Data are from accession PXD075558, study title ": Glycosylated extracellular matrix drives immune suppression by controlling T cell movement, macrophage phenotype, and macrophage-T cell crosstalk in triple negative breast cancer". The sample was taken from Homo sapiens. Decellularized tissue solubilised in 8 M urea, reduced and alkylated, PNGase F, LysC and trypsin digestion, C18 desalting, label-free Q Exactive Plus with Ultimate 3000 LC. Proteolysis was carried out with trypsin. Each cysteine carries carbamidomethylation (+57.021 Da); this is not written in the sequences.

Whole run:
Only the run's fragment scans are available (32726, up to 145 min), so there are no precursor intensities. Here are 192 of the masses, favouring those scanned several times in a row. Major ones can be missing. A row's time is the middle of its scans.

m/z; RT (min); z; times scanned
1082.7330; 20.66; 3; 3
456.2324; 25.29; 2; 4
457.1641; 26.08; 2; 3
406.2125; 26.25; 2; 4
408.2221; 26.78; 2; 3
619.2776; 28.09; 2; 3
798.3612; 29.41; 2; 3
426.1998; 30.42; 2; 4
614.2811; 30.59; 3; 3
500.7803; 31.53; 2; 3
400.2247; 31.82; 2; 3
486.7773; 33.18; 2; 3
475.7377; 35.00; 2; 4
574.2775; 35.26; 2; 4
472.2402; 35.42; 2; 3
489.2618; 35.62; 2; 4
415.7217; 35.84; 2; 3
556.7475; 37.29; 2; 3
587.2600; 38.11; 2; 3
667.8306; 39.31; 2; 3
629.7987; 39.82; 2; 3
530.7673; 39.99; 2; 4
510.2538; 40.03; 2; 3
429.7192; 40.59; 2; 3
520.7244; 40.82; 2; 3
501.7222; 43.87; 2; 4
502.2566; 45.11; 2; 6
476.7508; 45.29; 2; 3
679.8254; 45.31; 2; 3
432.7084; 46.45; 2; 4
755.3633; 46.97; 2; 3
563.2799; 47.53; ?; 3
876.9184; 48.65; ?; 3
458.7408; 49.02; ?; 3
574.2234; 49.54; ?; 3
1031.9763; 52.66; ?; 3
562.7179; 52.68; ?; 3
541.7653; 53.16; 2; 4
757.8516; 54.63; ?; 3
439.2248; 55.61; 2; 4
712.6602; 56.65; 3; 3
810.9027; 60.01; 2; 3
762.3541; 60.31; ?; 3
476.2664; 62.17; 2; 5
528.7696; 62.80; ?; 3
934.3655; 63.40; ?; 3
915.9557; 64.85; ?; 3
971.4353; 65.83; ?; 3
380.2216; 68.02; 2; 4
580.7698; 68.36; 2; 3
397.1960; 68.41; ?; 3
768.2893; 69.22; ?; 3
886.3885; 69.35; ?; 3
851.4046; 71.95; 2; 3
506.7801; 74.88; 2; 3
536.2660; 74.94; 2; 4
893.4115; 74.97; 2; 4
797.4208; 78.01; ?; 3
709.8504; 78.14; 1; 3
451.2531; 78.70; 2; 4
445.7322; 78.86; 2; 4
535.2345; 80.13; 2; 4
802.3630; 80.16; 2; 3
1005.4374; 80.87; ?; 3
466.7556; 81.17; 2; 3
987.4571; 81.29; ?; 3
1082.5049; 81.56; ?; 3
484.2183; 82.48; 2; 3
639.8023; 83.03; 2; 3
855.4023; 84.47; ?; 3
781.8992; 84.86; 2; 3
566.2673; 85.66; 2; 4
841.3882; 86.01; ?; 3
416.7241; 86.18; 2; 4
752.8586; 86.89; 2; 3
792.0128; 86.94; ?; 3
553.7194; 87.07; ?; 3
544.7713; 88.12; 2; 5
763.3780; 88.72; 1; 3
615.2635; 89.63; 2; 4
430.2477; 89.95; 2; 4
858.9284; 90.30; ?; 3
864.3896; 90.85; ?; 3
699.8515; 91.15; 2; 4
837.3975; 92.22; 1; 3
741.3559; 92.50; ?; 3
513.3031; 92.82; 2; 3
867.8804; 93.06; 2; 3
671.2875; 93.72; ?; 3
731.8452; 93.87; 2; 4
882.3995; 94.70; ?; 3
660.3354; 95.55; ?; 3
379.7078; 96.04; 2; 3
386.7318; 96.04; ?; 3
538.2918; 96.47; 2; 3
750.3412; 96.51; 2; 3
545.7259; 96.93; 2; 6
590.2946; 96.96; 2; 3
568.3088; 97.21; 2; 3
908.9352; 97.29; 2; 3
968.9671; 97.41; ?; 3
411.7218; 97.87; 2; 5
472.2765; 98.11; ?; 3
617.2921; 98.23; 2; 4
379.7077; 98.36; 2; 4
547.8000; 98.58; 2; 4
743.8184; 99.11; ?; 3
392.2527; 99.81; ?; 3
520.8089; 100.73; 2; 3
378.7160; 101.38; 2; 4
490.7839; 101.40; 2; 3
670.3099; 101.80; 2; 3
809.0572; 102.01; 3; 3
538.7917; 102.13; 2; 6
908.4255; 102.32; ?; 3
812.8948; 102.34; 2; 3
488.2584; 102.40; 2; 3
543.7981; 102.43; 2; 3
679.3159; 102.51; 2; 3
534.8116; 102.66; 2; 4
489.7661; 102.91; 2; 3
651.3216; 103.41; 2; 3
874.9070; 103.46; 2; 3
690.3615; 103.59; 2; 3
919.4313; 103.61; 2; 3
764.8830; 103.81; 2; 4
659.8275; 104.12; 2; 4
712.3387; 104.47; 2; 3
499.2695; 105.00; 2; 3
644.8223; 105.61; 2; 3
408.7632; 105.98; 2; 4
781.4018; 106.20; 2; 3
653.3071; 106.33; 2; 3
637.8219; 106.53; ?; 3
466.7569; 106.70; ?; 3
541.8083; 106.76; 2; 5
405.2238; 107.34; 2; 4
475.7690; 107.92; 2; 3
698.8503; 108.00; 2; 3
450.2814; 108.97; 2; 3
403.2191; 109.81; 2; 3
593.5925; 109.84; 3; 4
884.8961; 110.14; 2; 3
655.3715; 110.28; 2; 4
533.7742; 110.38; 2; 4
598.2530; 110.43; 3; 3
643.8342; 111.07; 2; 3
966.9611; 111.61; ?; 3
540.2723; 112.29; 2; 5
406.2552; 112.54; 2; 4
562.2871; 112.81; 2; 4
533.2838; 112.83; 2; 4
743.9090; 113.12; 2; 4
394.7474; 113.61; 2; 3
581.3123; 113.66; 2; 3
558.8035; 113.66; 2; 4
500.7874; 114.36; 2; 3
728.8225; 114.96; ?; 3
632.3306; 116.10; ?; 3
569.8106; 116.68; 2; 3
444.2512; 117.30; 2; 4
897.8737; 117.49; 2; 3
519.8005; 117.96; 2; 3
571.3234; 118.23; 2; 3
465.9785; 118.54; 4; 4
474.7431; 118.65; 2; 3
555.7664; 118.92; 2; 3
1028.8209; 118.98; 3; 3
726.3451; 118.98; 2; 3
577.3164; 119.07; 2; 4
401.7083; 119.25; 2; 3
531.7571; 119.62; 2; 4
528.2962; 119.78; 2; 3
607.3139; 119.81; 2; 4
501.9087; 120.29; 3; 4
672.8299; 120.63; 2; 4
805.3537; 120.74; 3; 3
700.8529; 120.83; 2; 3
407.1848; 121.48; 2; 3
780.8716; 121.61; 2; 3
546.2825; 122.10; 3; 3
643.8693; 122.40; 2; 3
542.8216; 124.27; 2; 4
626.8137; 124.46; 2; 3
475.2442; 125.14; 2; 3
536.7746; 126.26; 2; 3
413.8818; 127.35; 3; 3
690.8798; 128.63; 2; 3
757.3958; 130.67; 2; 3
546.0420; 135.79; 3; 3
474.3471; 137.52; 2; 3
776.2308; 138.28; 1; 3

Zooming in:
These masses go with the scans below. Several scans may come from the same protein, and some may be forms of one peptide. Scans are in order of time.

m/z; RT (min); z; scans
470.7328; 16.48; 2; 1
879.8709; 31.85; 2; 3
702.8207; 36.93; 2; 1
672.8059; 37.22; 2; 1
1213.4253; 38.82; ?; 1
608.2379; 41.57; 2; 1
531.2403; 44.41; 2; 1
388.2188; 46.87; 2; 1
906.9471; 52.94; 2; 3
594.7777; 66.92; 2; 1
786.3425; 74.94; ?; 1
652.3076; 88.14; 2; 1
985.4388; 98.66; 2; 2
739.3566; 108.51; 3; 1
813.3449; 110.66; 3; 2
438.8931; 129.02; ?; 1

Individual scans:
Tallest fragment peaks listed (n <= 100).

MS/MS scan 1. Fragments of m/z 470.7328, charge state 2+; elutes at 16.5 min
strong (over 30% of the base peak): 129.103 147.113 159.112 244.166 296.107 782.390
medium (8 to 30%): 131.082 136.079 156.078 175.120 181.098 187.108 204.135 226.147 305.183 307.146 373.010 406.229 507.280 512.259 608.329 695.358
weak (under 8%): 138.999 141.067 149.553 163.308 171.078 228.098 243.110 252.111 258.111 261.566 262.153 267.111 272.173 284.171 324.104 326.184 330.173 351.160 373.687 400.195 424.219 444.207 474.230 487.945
Top hit: GTSSTTTTGK, 0.99
Source protein: Plasminogen (PLG, P00747)
Peaks accounted for: 147.113 (y1); 204.135 (y2); 305.183 (y3); 406.229 (y4); 507.280 (y5); 608.329 (y6); 695.358 (y7); 782.390 (y8); 129.103 (y1-H2O); 187.108 (y2-NH3); 141.067 (b2-H2O); 228.098 (b3-H2O); 131.082 (a2)

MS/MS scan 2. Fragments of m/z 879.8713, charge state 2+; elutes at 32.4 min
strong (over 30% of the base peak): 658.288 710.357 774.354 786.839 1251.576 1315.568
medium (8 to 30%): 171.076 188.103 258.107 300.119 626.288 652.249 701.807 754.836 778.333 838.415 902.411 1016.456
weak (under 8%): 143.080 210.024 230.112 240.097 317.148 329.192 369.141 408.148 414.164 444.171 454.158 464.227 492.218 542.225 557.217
Top hit: GEP[+15.9949]GSP[+15.9949]GENGAP[+15.9949]GQM[+15.9949]GPR, 0.70
Source protein: Collagen alpha-1(I) chain (COL1A1, P02452), if the peptide is right
Peaks accounted for: 329.192 (y3); 774.354 (y7); 902.411 (y9); 1016.456 (y10); 1315.568 (y13); 658.288 (y13++); 701.807 (y14++); 786.839 (y16++); 300.119 (b3); 444.171 (b5); 557.217 (b6); 710.357 (y7-CH4SO); 838.415 (y9-CH4SO); 1251.576 (y13-CH4SO); 626.288 (y13-CH4SO++); 754.836 (y16-CH4SO++); 143.080 (P[+15.9949]G-CO internal); 171.076 (P[+15.9949]G internal); 240.097 (P[+15.9949]GS-H2O internal); 258.107 (P[+15.9949]GS internal); 414.164 (P[+15.9949]GEN internal)

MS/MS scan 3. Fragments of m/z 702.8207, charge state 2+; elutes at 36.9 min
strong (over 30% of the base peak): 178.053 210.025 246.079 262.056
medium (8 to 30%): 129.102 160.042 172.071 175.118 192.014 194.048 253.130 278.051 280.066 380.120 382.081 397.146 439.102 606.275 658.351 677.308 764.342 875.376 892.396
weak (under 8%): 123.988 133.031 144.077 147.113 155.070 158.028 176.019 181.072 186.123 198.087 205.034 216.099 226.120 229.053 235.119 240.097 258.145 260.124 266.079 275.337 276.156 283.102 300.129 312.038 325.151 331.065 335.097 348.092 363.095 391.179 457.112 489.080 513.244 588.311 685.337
Top hit: [+43.0058]-QQNVQSASQDEK, 0.90
Source protein: WASH complex subunit 4 (WASHC4, Q2M389)
Peaks accounted for: 147.113 (y1); 276.156 (y2); 391.179 (y3); 606.275 (y5); 677.308 (y6); 764.342 (y7); 892.396 (y8); 172.071 (b1); 300.129 (b2); 513.244 (b4); 129.102 (y1-H2O); 258.145 (y2-H2O); 875.376 (y8-NH3); 283.102 (b2-NH3); 397.146 (b3-NH3); 144.077 (a1)

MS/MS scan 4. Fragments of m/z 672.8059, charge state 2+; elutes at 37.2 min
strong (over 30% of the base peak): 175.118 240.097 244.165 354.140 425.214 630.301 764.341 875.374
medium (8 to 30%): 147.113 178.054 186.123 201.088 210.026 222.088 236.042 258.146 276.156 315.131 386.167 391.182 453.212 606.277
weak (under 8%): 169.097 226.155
Compared with scan 3, this peptide measures about 60.03 Da lighter. Recurring here: that scan's y1, y2, y3, y5 and y7. Shifted by that mass: that scan's b2 to 240.097, b4 to 453.212.
Top hit: [-17.0265]-QQNVQSASQDEK, 0.99
Source protein: WASH complex subunit 4 (WASHC4, Q2M389)
Peaks accounted for: 147.113 (y1); 276.156 (y2); 391.182 (y3); 606.277 (y5); 764.341 (y7); 240.097 (b2); 354.140 (b3); 453.212 (b4); 258.146 (y2-H2O); 875.374 (y8-NH3); 222.088 (b2-H2O); 425.214 (a4)

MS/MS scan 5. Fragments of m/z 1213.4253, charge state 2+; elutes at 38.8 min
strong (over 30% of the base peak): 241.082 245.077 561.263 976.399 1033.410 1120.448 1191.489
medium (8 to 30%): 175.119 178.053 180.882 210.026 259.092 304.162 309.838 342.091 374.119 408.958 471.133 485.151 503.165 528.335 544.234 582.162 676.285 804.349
Top hit: EDDEEEEDEDASGGDQDQEER, 0.99
Source protein: Double-strand-break repair protein rad21 homolog (RAD21, O60216)
Peaks accounted for: 175.119 (y1); 304.162 (y2); 561.263 (y4); 676.285 (y5); 804.349 (y6); 976.399 (y8); 1033.410 (y9); 1120.448 (y10); 1191.489 (y11); 245.077 (b2); 544.234 (y4-NH3); 342.091 (b3-H2O); 471.133 (b4-H2O); 241.082 (EE-H2O internal); 259.092 (EE internal); 374.119 (DEE internal); 503.165 (DEEE internal)

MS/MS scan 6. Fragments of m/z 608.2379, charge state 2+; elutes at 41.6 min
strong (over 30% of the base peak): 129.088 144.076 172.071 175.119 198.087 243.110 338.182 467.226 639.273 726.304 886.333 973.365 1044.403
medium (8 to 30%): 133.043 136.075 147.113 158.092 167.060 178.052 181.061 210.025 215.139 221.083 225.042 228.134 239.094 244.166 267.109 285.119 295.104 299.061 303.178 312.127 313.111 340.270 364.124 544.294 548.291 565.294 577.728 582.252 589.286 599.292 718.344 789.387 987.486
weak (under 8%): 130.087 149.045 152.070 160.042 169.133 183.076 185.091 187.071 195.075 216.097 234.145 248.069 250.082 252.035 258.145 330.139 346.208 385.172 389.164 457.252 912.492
Top hit: [+43.0058]-QASCSGDEYR, 0.90
Source protein: Phosphoacetylglucosamine mutase (PGM3, O95394)
Peaks accounted for: 175.119 (y1); 338.182 (y2); 467.226 (y3); 582.252 (y4); 639.273 (y5); 726.304 (y6); 886.333 (y7); 973.365 (y8); 1044.403 (y9); 172.071 (b1); 243.110 (b2); 330.139 (b3); 158.092 (y1-NH3); 312.127 (b3-H2O); 313.111 (b3-NH3); 144.076 (a1); 248.069 (SC internal); 133.043 (immonium C(cam)); 136.075 (immonium Y)

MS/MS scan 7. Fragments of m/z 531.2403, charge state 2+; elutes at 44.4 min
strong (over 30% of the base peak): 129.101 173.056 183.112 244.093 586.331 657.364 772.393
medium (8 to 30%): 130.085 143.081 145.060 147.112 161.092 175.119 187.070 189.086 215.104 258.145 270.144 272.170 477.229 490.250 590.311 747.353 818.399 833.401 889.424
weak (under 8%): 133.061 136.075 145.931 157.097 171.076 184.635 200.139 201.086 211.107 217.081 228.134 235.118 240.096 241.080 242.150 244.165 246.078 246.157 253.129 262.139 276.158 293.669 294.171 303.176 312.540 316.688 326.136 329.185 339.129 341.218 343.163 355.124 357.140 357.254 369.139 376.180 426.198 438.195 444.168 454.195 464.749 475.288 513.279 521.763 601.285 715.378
Top hit: [+43.0058]-EAAEQDVEK, 0.90
Source protein: Large ribosomal subunit protein eL13 (RPL13, P26373)
Peaks accounted for: 147.112 (y1); 276.158 (y2); 490.250 (y4); 747.353 (y6); 818.399 (y7); 889.424 (y8); 173.056 (b1); 244.093 (b2); 444.168 (b4); 129.101 (y1-H2O); 130.085 (y1-NH3); 258.145 (y2-H2O); 601.285 (y5-NH3); 145.060 (a1); 343.163 (QDV internal)

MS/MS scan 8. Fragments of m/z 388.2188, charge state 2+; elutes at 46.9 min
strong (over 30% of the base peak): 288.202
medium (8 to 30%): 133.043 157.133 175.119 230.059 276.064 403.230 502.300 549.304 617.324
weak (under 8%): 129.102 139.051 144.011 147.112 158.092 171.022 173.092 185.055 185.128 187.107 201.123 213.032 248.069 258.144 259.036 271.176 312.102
Top hit: SVSVDIR, 0.98
Source protein: Ankyrin repeat domain-containing protein 11 (ANKRD11, Q6UB99)
Peaks accounted for: 175.119 (y1); 288.202 (y2); 403.230 (y3); 502.300 (y4); 187.107 (b2); 158.092 (y1-NH3); 271.176 (y2-NH3)

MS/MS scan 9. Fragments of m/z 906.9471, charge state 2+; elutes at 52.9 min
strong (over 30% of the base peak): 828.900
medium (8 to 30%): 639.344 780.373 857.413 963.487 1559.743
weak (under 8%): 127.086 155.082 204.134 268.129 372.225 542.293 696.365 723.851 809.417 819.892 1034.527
Top hit: VGPP[+15.9949]GPSGNAGPP[+15.9949]GPP[+15.9949]GPAGK, 0.70
Source protein: Collagen alpha-1(I) chain (COL1A1, P02452), if the peptide is right
Peaks accounted for: 204.134 (y2); 372.225 (y4); 542.293 (y6); 639.344 (y7); 696.365 (y8); 809.417 (y9); 963.487 (y11); 1034.527 (y12); 723.851 (y17++); 1559.743 (y18); 780.373 (y18++); 828.900 (y19++); 857.413 (y20++); 819.892 (y19-H2O++); 127.086 (GP-CO internal); 155.082 (GP internal); 268.129 (GPP[+15.9949] internal)

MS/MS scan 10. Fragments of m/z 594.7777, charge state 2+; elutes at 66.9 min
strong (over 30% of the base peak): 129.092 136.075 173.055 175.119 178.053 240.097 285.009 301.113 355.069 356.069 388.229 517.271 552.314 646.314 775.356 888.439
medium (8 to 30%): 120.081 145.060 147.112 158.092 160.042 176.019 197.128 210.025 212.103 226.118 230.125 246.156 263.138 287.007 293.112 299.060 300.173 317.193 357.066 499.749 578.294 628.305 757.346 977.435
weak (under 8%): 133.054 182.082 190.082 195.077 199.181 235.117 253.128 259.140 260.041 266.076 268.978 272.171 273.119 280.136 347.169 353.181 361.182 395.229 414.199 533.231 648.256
Top hit: [+43.0058]-EQLEEEAAAR, 0.90
Source protein: Myosin-14 (MYH14, Q7Z406)
Peaks accounted for: 175.119 (y1); 246.156 (y2); 317.193 (y3); 388.229 (y4); 517.271 (y5); 259.140 (y5++); 646.314 (y6); 775.356 (y7); 888.439 (y8); 173.055 (b1); 301.113 (b2); 414.199 (b3); 158.092 (y1-NH3); 628.305 (y6-H2O); 757.346 (y7-H2O); 499.749 (y9-H2O++); 145.060 (a1); 273.119 (a2)

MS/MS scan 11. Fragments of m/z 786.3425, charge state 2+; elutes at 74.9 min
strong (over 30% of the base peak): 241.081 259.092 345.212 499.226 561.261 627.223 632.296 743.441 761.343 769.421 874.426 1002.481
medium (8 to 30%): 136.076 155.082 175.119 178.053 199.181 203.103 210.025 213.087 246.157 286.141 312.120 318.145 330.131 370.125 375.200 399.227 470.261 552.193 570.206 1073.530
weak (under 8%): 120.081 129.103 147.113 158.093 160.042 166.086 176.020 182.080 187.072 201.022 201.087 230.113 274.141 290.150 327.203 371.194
Top hit: [-17.0265]-QEEEAGALEAGEEAR, 0.99
Source protein: Myosin-14 (MYH14, Q7Z406)
Peaks accounted for: 175.119 (y1); 246.157 (y2); 375.200 (y3); 561.261 (y5); 632.296 (y6); 761.343 (y7); 874.426 (y8); 1002.481 (y10); 1073.530 (y11); 241.081 (b2); 370.125 (b3); 570.206 (b5); 627.223 (b6); 158.093 (y1-NH3); 552.193 (b5-H2O); 213.087 (a2); 187.072 (GE internal); 201.087 (EA internal); 259.092 (EE internal); 312.120 (EEA-H2O internal); 330.131 (EEA internal); 371.194 (GALE internal)

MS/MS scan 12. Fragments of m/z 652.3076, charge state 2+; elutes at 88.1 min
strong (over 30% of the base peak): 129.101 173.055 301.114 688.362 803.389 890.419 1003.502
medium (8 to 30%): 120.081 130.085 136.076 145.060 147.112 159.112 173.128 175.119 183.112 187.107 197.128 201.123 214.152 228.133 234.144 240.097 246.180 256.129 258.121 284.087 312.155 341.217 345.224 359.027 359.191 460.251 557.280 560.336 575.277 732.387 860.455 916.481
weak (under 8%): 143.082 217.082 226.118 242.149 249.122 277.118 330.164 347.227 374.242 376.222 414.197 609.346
Top hit: [+43.0058]-EQISDIDDAVR, 0.90
Source protein: Activated RNA polymerase II transcriptional coactivator p15 (SUB1, P53999)
Peaks accounted for: 175.119 (y1); 345.224 (y3); 460.251 (y4); 575.277 (y5); 688.362 (y6); 803.389 (y7); 890.419 (y8); 1003.502 (y9); 173.055 (b1); 301.114 (b2); 414.197 (b3); 557.280 (y10-H2O++); 284.087 (b2-NH3); 145.060 (a1); 173.128 (IS-CO internal); 183.112 (IS-H2O internal); 201.123 (IS internal); 214.152 (QI-CO internal); 242.149 (QI internal)

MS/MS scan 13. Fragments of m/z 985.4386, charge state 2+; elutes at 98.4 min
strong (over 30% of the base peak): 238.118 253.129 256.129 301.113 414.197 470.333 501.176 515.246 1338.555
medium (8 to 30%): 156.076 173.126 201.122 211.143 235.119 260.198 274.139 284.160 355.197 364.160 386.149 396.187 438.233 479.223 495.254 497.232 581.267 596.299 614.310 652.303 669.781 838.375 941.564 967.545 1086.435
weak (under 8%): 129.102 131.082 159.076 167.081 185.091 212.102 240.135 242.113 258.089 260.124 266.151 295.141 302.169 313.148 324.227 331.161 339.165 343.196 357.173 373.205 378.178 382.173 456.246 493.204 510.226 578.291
Top hit: ATTVTGTPCQDWAAQEPH, 0.99
Source protein: Plasminogen (PLG, P00747)
Peaks accounted for: 156.076 (y1); 253.129 (y2); 382.173 (y3); 510.226 (y4); 581.267 (y5); 652.303 (y6); 838.375 (y7); 1338.555 (y11); 669.781 (y11++); 274.139 (b3); 373.205 (b4); 235.119 (y2-H2O); 364.160 (y3-H2O); 493.204 (y4-NH3); 256.129 (b3-H2O); 355.197 (b4-H2O); 456.246 (b5-H2O); 614.310 (b7-H2O); 242.113 (TGT-H2O internal); 260.124 (TGT internal); 284.160 (TTV-H2O internal); 302.169 (TTV internal); 357.173 (TGTP internal); 386.149 (PCQ internal); 501.176 (PCQD internal)

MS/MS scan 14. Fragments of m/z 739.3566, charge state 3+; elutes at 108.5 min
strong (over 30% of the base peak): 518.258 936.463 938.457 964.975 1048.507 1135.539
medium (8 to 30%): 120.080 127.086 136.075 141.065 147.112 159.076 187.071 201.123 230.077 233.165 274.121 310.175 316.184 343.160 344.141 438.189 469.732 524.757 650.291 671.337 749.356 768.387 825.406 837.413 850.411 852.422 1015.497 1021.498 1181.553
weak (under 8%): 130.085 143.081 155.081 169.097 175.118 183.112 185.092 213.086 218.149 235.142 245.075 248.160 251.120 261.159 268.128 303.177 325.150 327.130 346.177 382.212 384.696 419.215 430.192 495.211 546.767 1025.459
Top hit: GETGPAGRP[+15.9949]GEVGPP[+15.9949]GPP[+15.9949]GPAGEK, 0.65 / GETGPAGRP[+15.9949]GEVGPP[+15.9949]GPPGP[+15.9949]AGEK, 0.10
Source protein: Collagen alpha-1(I) chain (COL1A1, P02452), if the peptide is right
Fragments explained for the leading candidate: 147.112 (y1); 671.337 (y7); 768.387 (y8); 384.696 (y8++); 825.406 (y9); 938.457 (y10); 469.732 (y10++); 518.258 (y11++); 546.767 (y12++); 852.422 (y18++); 936.463 (y20++); 964.975 (y21++); 1015.497 (y22++); 187.071 (b2); 1025.459 (b11); 1181.553 (b13); 130.085 (y1-NH3); 327.130 (b4-H2O); 159.076 (a2); 127.086 (GP-CO internal); 155.081 (GP internal); 169.097 (PA internal); 268.128 (GPP[+15.9949] internal); 325.150 (GPP[+15.9949]G internal); 343.160 (GEVG internal)

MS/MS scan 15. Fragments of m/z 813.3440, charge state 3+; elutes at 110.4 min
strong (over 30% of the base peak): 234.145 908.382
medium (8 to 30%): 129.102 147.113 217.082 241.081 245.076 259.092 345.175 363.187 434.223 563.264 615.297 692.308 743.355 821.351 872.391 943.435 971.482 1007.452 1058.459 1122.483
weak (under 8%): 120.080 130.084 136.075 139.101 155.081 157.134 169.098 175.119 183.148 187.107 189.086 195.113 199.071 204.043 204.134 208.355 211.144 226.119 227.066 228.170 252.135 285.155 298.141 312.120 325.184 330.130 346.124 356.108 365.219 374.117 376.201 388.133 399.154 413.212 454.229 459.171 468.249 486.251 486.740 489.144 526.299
Top hit: KVEEEQEADEEDVSEEEAESK, 0.99
Source protein: Thioredoxin-related transmembrane protein 1 (TMX1, Q9H3N1)
Peaks accounted for: 147.113 (y1); 234.145 (y2); 363.187 (y3); 434.223 (y4); 563.264 (y5); 692.308 (y6); 821.351 (y7); 908.382 (y8); 1007.452 (y9); 1122.483 (y10); 228.170 (b2); 486.251 (b4); 615.297 (b5); 743.355 (b6); 872.391 (b7); 943.435 (b8); 1058.459 (b9); 129.102 (y1-H2O); 130.084 (y1-NH3); 345.175 (y3-H2O); 211.144 (b2-NH3); 468.249 (b4-H2O); 169.098 (VS-H2O internal); 187.107 (VS internal); 189.086 (SE-CO internal); 199.071 (SE-H2O internal); 217.082 (SE internal); 227.066 (DE-H2O internal); 241.081 (EE-H2O internal); 245.076 (DE internal); 259.092 (EE internal); 312.120 (EEA-H2O internal); 330.130 (EEA internal); 346.124 (SEE internal); 356.108 (DEE-H2O internal); 374.117 (DEE internal); 388.133 (EEE internal); 459.171 (EEEA internal); 489.144 (DEED internal)

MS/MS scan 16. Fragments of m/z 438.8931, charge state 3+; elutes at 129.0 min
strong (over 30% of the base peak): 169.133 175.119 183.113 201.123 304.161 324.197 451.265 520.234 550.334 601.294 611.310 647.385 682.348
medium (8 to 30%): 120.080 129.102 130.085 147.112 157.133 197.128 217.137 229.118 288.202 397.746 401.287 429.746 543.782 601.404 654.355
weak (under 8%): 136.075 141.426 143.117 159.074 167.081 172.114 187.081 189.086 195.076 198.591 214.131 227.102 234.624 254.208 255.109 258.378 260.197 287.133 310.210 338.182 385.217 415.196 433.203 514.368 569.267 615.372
Top hit: IDRPEAISEER, 0.99
Source protein: Small COPII coat GTPase SAR1B (SAR1B, Q9Y6B6)
Peaks accounted for: 175.119 (y1); 304.161 (y2); 433.203 (y3); 520.234 (y4); 543.782 (y9++); 601.294 (y10++); 229.118 (b2); 385.217 (b3); 611.310 (b5); 682.348 (b6); 287.133 (y2-NH3); 415.196 (y3-H2O); 201.123 (a2); 654.355 (a6)

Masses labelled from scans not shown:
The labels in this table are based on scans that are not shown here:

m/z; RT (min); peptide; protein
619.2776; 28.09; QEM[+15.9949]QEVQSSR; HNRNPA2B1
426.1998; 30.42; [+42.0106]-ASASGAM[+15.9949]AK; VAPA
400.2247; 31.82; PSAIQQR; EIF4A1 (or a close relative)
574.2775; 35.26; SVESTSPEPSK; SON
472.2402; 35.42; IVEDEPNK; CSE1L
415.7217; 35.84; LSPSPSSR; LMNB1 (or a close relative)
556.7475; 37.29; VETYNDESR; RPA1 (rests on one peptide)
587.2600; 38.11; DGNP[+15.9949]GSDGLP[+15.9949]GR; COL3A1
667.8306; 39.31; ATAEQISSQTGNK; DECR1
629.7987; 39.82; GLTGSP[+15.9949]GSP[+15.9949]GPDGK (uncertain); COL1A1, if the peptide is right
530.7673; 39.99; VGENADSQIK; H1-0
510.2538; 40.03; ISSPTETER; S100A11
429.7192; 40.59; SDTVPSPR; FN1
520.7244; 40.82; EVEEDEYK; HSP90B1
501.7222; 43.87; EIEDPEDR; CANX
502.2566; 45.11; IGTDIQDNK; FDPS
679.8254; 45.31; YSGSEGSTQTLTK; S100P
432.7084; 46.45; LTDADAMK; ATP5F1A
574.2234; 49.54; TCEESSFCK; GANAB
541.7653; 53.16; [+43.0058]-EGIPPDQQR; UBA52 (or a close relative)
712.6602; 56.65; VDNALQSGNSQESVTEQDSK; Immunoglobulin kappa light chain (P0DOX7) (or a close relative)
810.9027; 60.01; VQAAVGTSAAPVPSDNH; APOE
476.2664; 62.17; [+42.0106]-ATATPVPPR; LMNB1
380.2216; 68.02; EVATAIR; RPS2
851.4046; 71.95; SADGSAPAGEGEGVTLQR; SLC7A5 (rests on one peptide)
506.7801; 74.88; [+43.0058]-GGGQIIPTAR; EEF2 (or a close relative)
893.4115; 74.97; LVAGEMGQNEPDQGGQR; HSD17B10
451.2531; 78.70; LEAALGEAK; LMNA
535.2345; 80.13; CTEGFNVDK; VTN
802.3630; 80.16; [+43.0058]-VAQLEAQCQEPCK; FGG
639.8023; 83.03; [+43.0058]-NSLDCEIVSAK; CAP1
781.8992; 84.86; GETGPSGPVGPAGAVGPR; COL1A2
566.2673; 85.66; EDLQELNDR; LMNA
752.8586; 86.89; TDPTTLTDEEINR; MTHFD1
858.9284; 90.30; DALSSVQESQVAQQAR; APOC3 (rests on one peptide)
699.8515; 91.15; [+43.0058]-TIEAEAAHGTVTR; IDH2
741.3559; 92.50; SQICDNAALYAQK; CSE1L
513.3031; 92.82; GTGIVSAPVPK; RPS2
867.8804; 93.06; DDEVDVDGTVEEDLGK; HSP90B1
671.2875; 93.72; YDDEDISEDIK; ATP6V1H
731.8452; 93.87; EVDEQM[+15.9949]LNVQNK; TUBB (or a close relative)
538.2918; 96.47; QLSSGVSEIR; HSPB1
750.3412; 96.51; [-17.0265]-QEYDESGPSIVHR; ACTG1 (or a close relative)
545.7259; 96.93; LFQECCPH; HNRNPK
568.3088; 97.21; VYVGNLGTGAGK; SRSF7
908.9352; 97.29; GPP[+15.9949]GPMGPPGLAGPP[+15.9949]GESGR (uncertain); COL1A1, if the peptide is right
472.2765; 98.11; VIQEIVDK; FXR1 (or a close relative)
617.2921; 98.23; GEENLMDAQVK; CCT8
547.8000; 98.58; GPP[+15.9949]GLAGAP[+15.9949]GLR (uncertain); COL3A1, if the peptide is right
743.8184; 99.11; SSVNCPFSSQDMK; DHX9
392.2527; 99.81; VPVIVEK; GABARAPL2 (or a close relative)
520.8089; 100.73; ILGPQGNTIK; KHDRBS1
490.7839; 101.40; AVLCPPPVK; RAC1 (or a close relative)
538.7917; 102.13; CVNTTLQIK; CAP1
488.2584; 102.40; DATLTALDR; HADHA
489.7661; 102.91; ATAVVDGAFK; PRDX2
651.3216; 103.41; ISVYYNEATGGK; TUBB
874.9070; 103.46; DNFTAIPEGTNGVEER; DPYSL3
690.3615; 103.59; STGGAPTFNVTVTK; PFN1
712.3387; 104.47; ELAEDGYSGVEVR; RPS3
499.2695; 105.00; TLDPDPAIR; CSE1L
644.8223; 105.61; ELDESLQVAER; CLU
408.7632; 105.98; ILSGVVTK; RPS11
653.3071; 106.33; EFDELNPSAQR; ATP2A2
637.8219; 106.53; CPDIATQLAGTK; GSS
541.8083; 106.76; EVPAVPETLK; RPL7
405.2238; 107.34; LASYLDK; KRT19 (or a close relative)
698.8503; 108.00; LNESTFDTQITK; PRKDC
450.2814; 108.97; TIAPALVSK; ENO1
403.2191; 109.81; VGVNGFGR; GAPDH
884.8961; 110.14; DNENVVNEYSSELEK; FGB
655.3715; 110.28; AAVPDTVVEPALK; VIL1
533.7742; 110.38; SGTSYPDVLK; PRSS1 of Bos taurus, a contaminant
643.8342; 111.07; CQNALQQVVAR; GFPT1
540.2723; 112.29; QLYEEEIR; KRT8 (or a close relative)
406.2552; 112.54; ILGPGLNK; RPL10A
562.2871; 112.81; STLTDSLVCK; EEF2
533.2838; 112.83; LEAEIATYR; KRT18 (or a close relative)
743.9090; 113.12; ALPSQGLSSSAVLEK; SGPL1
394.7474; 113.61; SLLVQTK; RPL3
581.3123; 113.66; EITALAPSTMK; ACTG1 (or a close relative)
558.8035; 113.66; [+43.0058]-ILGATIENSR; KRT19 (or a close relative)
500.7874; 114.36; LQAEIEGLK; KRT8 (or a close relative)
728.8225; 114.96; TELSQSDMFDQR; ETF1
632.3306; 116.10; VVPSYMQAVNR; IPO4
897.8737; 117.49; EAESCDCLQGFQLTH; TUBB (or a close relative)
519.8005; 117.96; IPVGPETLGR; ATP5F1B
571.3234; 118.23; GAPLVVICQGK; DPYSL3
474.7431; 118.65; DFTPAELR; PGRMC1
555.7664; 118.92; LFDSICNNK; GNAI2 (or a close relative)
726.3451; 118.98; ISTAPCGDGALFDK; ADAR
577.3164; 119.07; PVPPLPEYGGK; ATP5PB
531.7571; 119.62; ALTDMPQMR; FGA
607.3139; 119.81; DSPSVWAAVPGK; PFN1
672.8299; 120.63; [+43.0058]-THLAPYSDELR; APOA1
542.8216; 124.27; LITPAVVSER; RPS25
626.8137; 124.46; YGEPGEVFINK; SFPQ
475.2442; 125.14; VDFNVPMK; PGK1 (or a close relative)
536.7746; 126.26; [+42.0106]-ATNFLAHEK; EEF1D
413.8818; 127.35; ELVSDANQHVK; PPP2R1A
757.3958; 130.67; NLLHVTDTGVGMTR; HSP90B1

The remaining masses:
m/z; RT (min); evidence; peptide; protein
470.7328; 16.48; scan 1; GTSSTTTTGK; PLG
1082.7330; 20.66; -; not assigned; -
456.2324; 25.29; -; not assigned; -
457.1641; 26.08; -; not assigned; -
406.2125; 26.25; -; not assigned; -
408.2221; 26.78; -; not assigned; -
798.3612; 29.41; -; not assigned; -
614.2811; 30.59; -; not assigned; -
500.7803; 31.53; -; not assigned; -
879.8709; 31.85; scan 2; GEP[+15.9949]GSP[+15.9949]GENGAP[+15.9949]GQM[+15.9949]GPR (uncertain); COL1A1, if the peptide is right
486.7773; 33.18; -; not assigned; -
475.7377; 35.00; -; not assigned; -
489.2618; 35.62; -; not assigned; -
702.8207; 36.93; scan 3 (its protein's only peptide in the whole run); [+43.0058]-QQNVQSASQDEK; WASHC4 (rests on one peptide)
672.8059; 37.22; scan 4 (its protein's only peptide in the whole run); [-17.0265]-QQNVQSASQDEK; WASHC4 (rests on one peptide)
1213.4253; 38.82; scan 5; EDDEEEEDEDASGGDQDQEER; RAD21
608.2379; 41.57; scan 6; [+43.0058]-QASCSGDEYR; PGM3
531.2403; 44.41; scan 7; [+43.0058]-EAAEQDVEK; RPL13
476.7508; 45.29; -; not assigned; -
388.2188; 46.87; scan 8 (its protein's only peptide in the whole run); SVSVDIR; ANKRD11 (rests on one peptide)
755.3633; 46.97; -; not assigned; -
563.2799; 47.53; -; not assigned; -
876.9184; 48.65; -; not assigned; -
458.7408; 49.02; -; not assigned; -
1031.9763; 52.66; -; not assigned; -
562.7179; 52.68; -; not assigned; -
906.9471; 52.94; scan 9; VGPP[+15.9949]GPSGNAGPP[+15.9949]GPP[+15.9949]GPAGK (uncertain); COL1A1, if the peptide is right
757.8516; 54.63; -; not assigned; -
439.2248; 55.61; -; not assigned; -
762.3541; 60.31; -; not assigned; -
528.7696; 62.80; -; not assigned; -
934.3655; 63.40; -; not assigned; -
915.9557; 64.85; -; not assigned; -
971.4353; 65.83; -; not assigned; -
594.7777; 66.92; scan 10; [+43.0058]-EQLEEEAAAR; MYH14
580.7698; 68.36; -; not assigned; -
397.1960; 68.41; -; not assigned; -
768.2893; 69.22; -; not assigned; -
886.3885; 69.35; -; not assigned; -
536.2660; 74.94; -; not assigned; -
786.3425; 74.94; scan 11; [-17.0265]-QEEEAGALEAGEEAR; MYH14
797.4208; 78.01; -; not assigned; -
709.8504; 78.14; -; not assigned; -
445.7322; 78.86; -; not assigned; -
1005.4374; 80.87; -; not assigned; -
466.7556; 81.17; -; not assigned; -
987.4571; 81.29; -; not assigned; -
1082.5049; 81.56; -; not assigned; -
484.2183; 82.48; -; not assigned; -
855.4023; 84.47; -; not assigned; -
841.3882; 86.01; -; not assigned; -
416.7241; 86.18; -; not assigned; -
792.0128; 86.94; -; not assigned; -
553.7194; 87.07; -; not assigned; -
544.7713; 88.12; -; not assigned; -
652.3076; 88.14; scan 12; [+43.0058]-EQISDIDDAVR; SUB1
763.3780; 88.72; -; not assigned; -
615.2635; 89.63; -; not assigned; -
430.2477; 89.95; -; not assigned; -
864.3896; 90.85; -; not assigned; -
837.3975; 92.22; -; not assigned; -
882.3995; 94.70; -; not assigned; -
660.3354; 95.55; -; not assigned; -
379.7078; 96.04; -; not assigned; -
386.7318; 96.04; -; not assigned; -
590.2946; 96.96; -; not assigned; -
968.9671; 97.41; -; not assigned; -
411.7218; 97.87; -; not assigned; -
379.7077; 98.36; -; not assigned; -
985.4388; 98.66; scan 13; ATTVTGTPCQDWAAQEPH; PLG
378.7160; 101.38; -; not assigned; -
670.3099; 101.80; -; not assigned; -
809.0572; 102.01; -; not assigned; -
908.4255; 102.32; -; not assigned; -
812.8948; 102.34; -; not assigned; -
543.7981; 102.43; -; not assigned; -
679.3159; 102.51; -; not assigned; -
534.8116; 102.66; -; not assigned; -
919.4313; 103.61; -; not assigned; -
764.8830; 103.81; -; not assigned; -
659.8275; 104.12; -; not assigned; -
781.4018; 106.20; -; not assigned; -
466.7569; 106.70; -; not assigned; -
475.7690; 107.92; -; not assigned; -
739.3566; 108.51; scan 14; GETGPAGRP[+15.9949]GEVGPP[+15.9949]GPP[+15.9949]GPAGEK (uncertain); COL1A1, if the peptide is right
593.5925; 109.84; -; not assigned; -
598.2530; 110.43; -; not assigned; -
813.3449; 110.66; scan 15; KVEEEQEADEEDVSEEEAESK; TMX1
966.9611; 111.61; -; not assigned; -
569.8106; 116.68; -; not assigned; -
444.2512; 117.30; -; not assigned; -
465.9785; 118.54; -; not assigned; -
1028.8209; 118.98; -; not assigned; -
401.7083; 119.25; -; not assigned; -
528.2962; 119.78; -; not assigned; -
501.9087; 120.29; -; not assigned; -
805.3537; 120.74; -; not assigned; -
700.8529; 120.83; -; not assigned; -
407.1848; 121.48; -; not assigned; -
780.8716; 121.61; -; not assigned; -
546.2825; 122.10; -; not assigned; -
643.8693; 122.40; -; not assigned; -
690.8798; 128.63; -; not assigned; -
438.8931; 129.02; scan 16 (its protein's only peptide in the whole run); IDRPEAISEER; SAR1B (rests on one peptide)
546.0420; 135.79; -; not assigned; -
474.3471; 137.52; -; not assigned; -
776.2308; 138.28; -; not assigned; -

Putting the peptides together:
- Scans 1 and 13: 2 peptides of Plasminogen (PLG, P00747). These scans cover residues 387-396 and 494-511 of its 810 residues.
- Scans 10 and 11: 2 peptides of Myosin-14 (MYH14, Q7Z406). These scans cover residues 1367-1376 and 1397-1411 of its 1995 residues.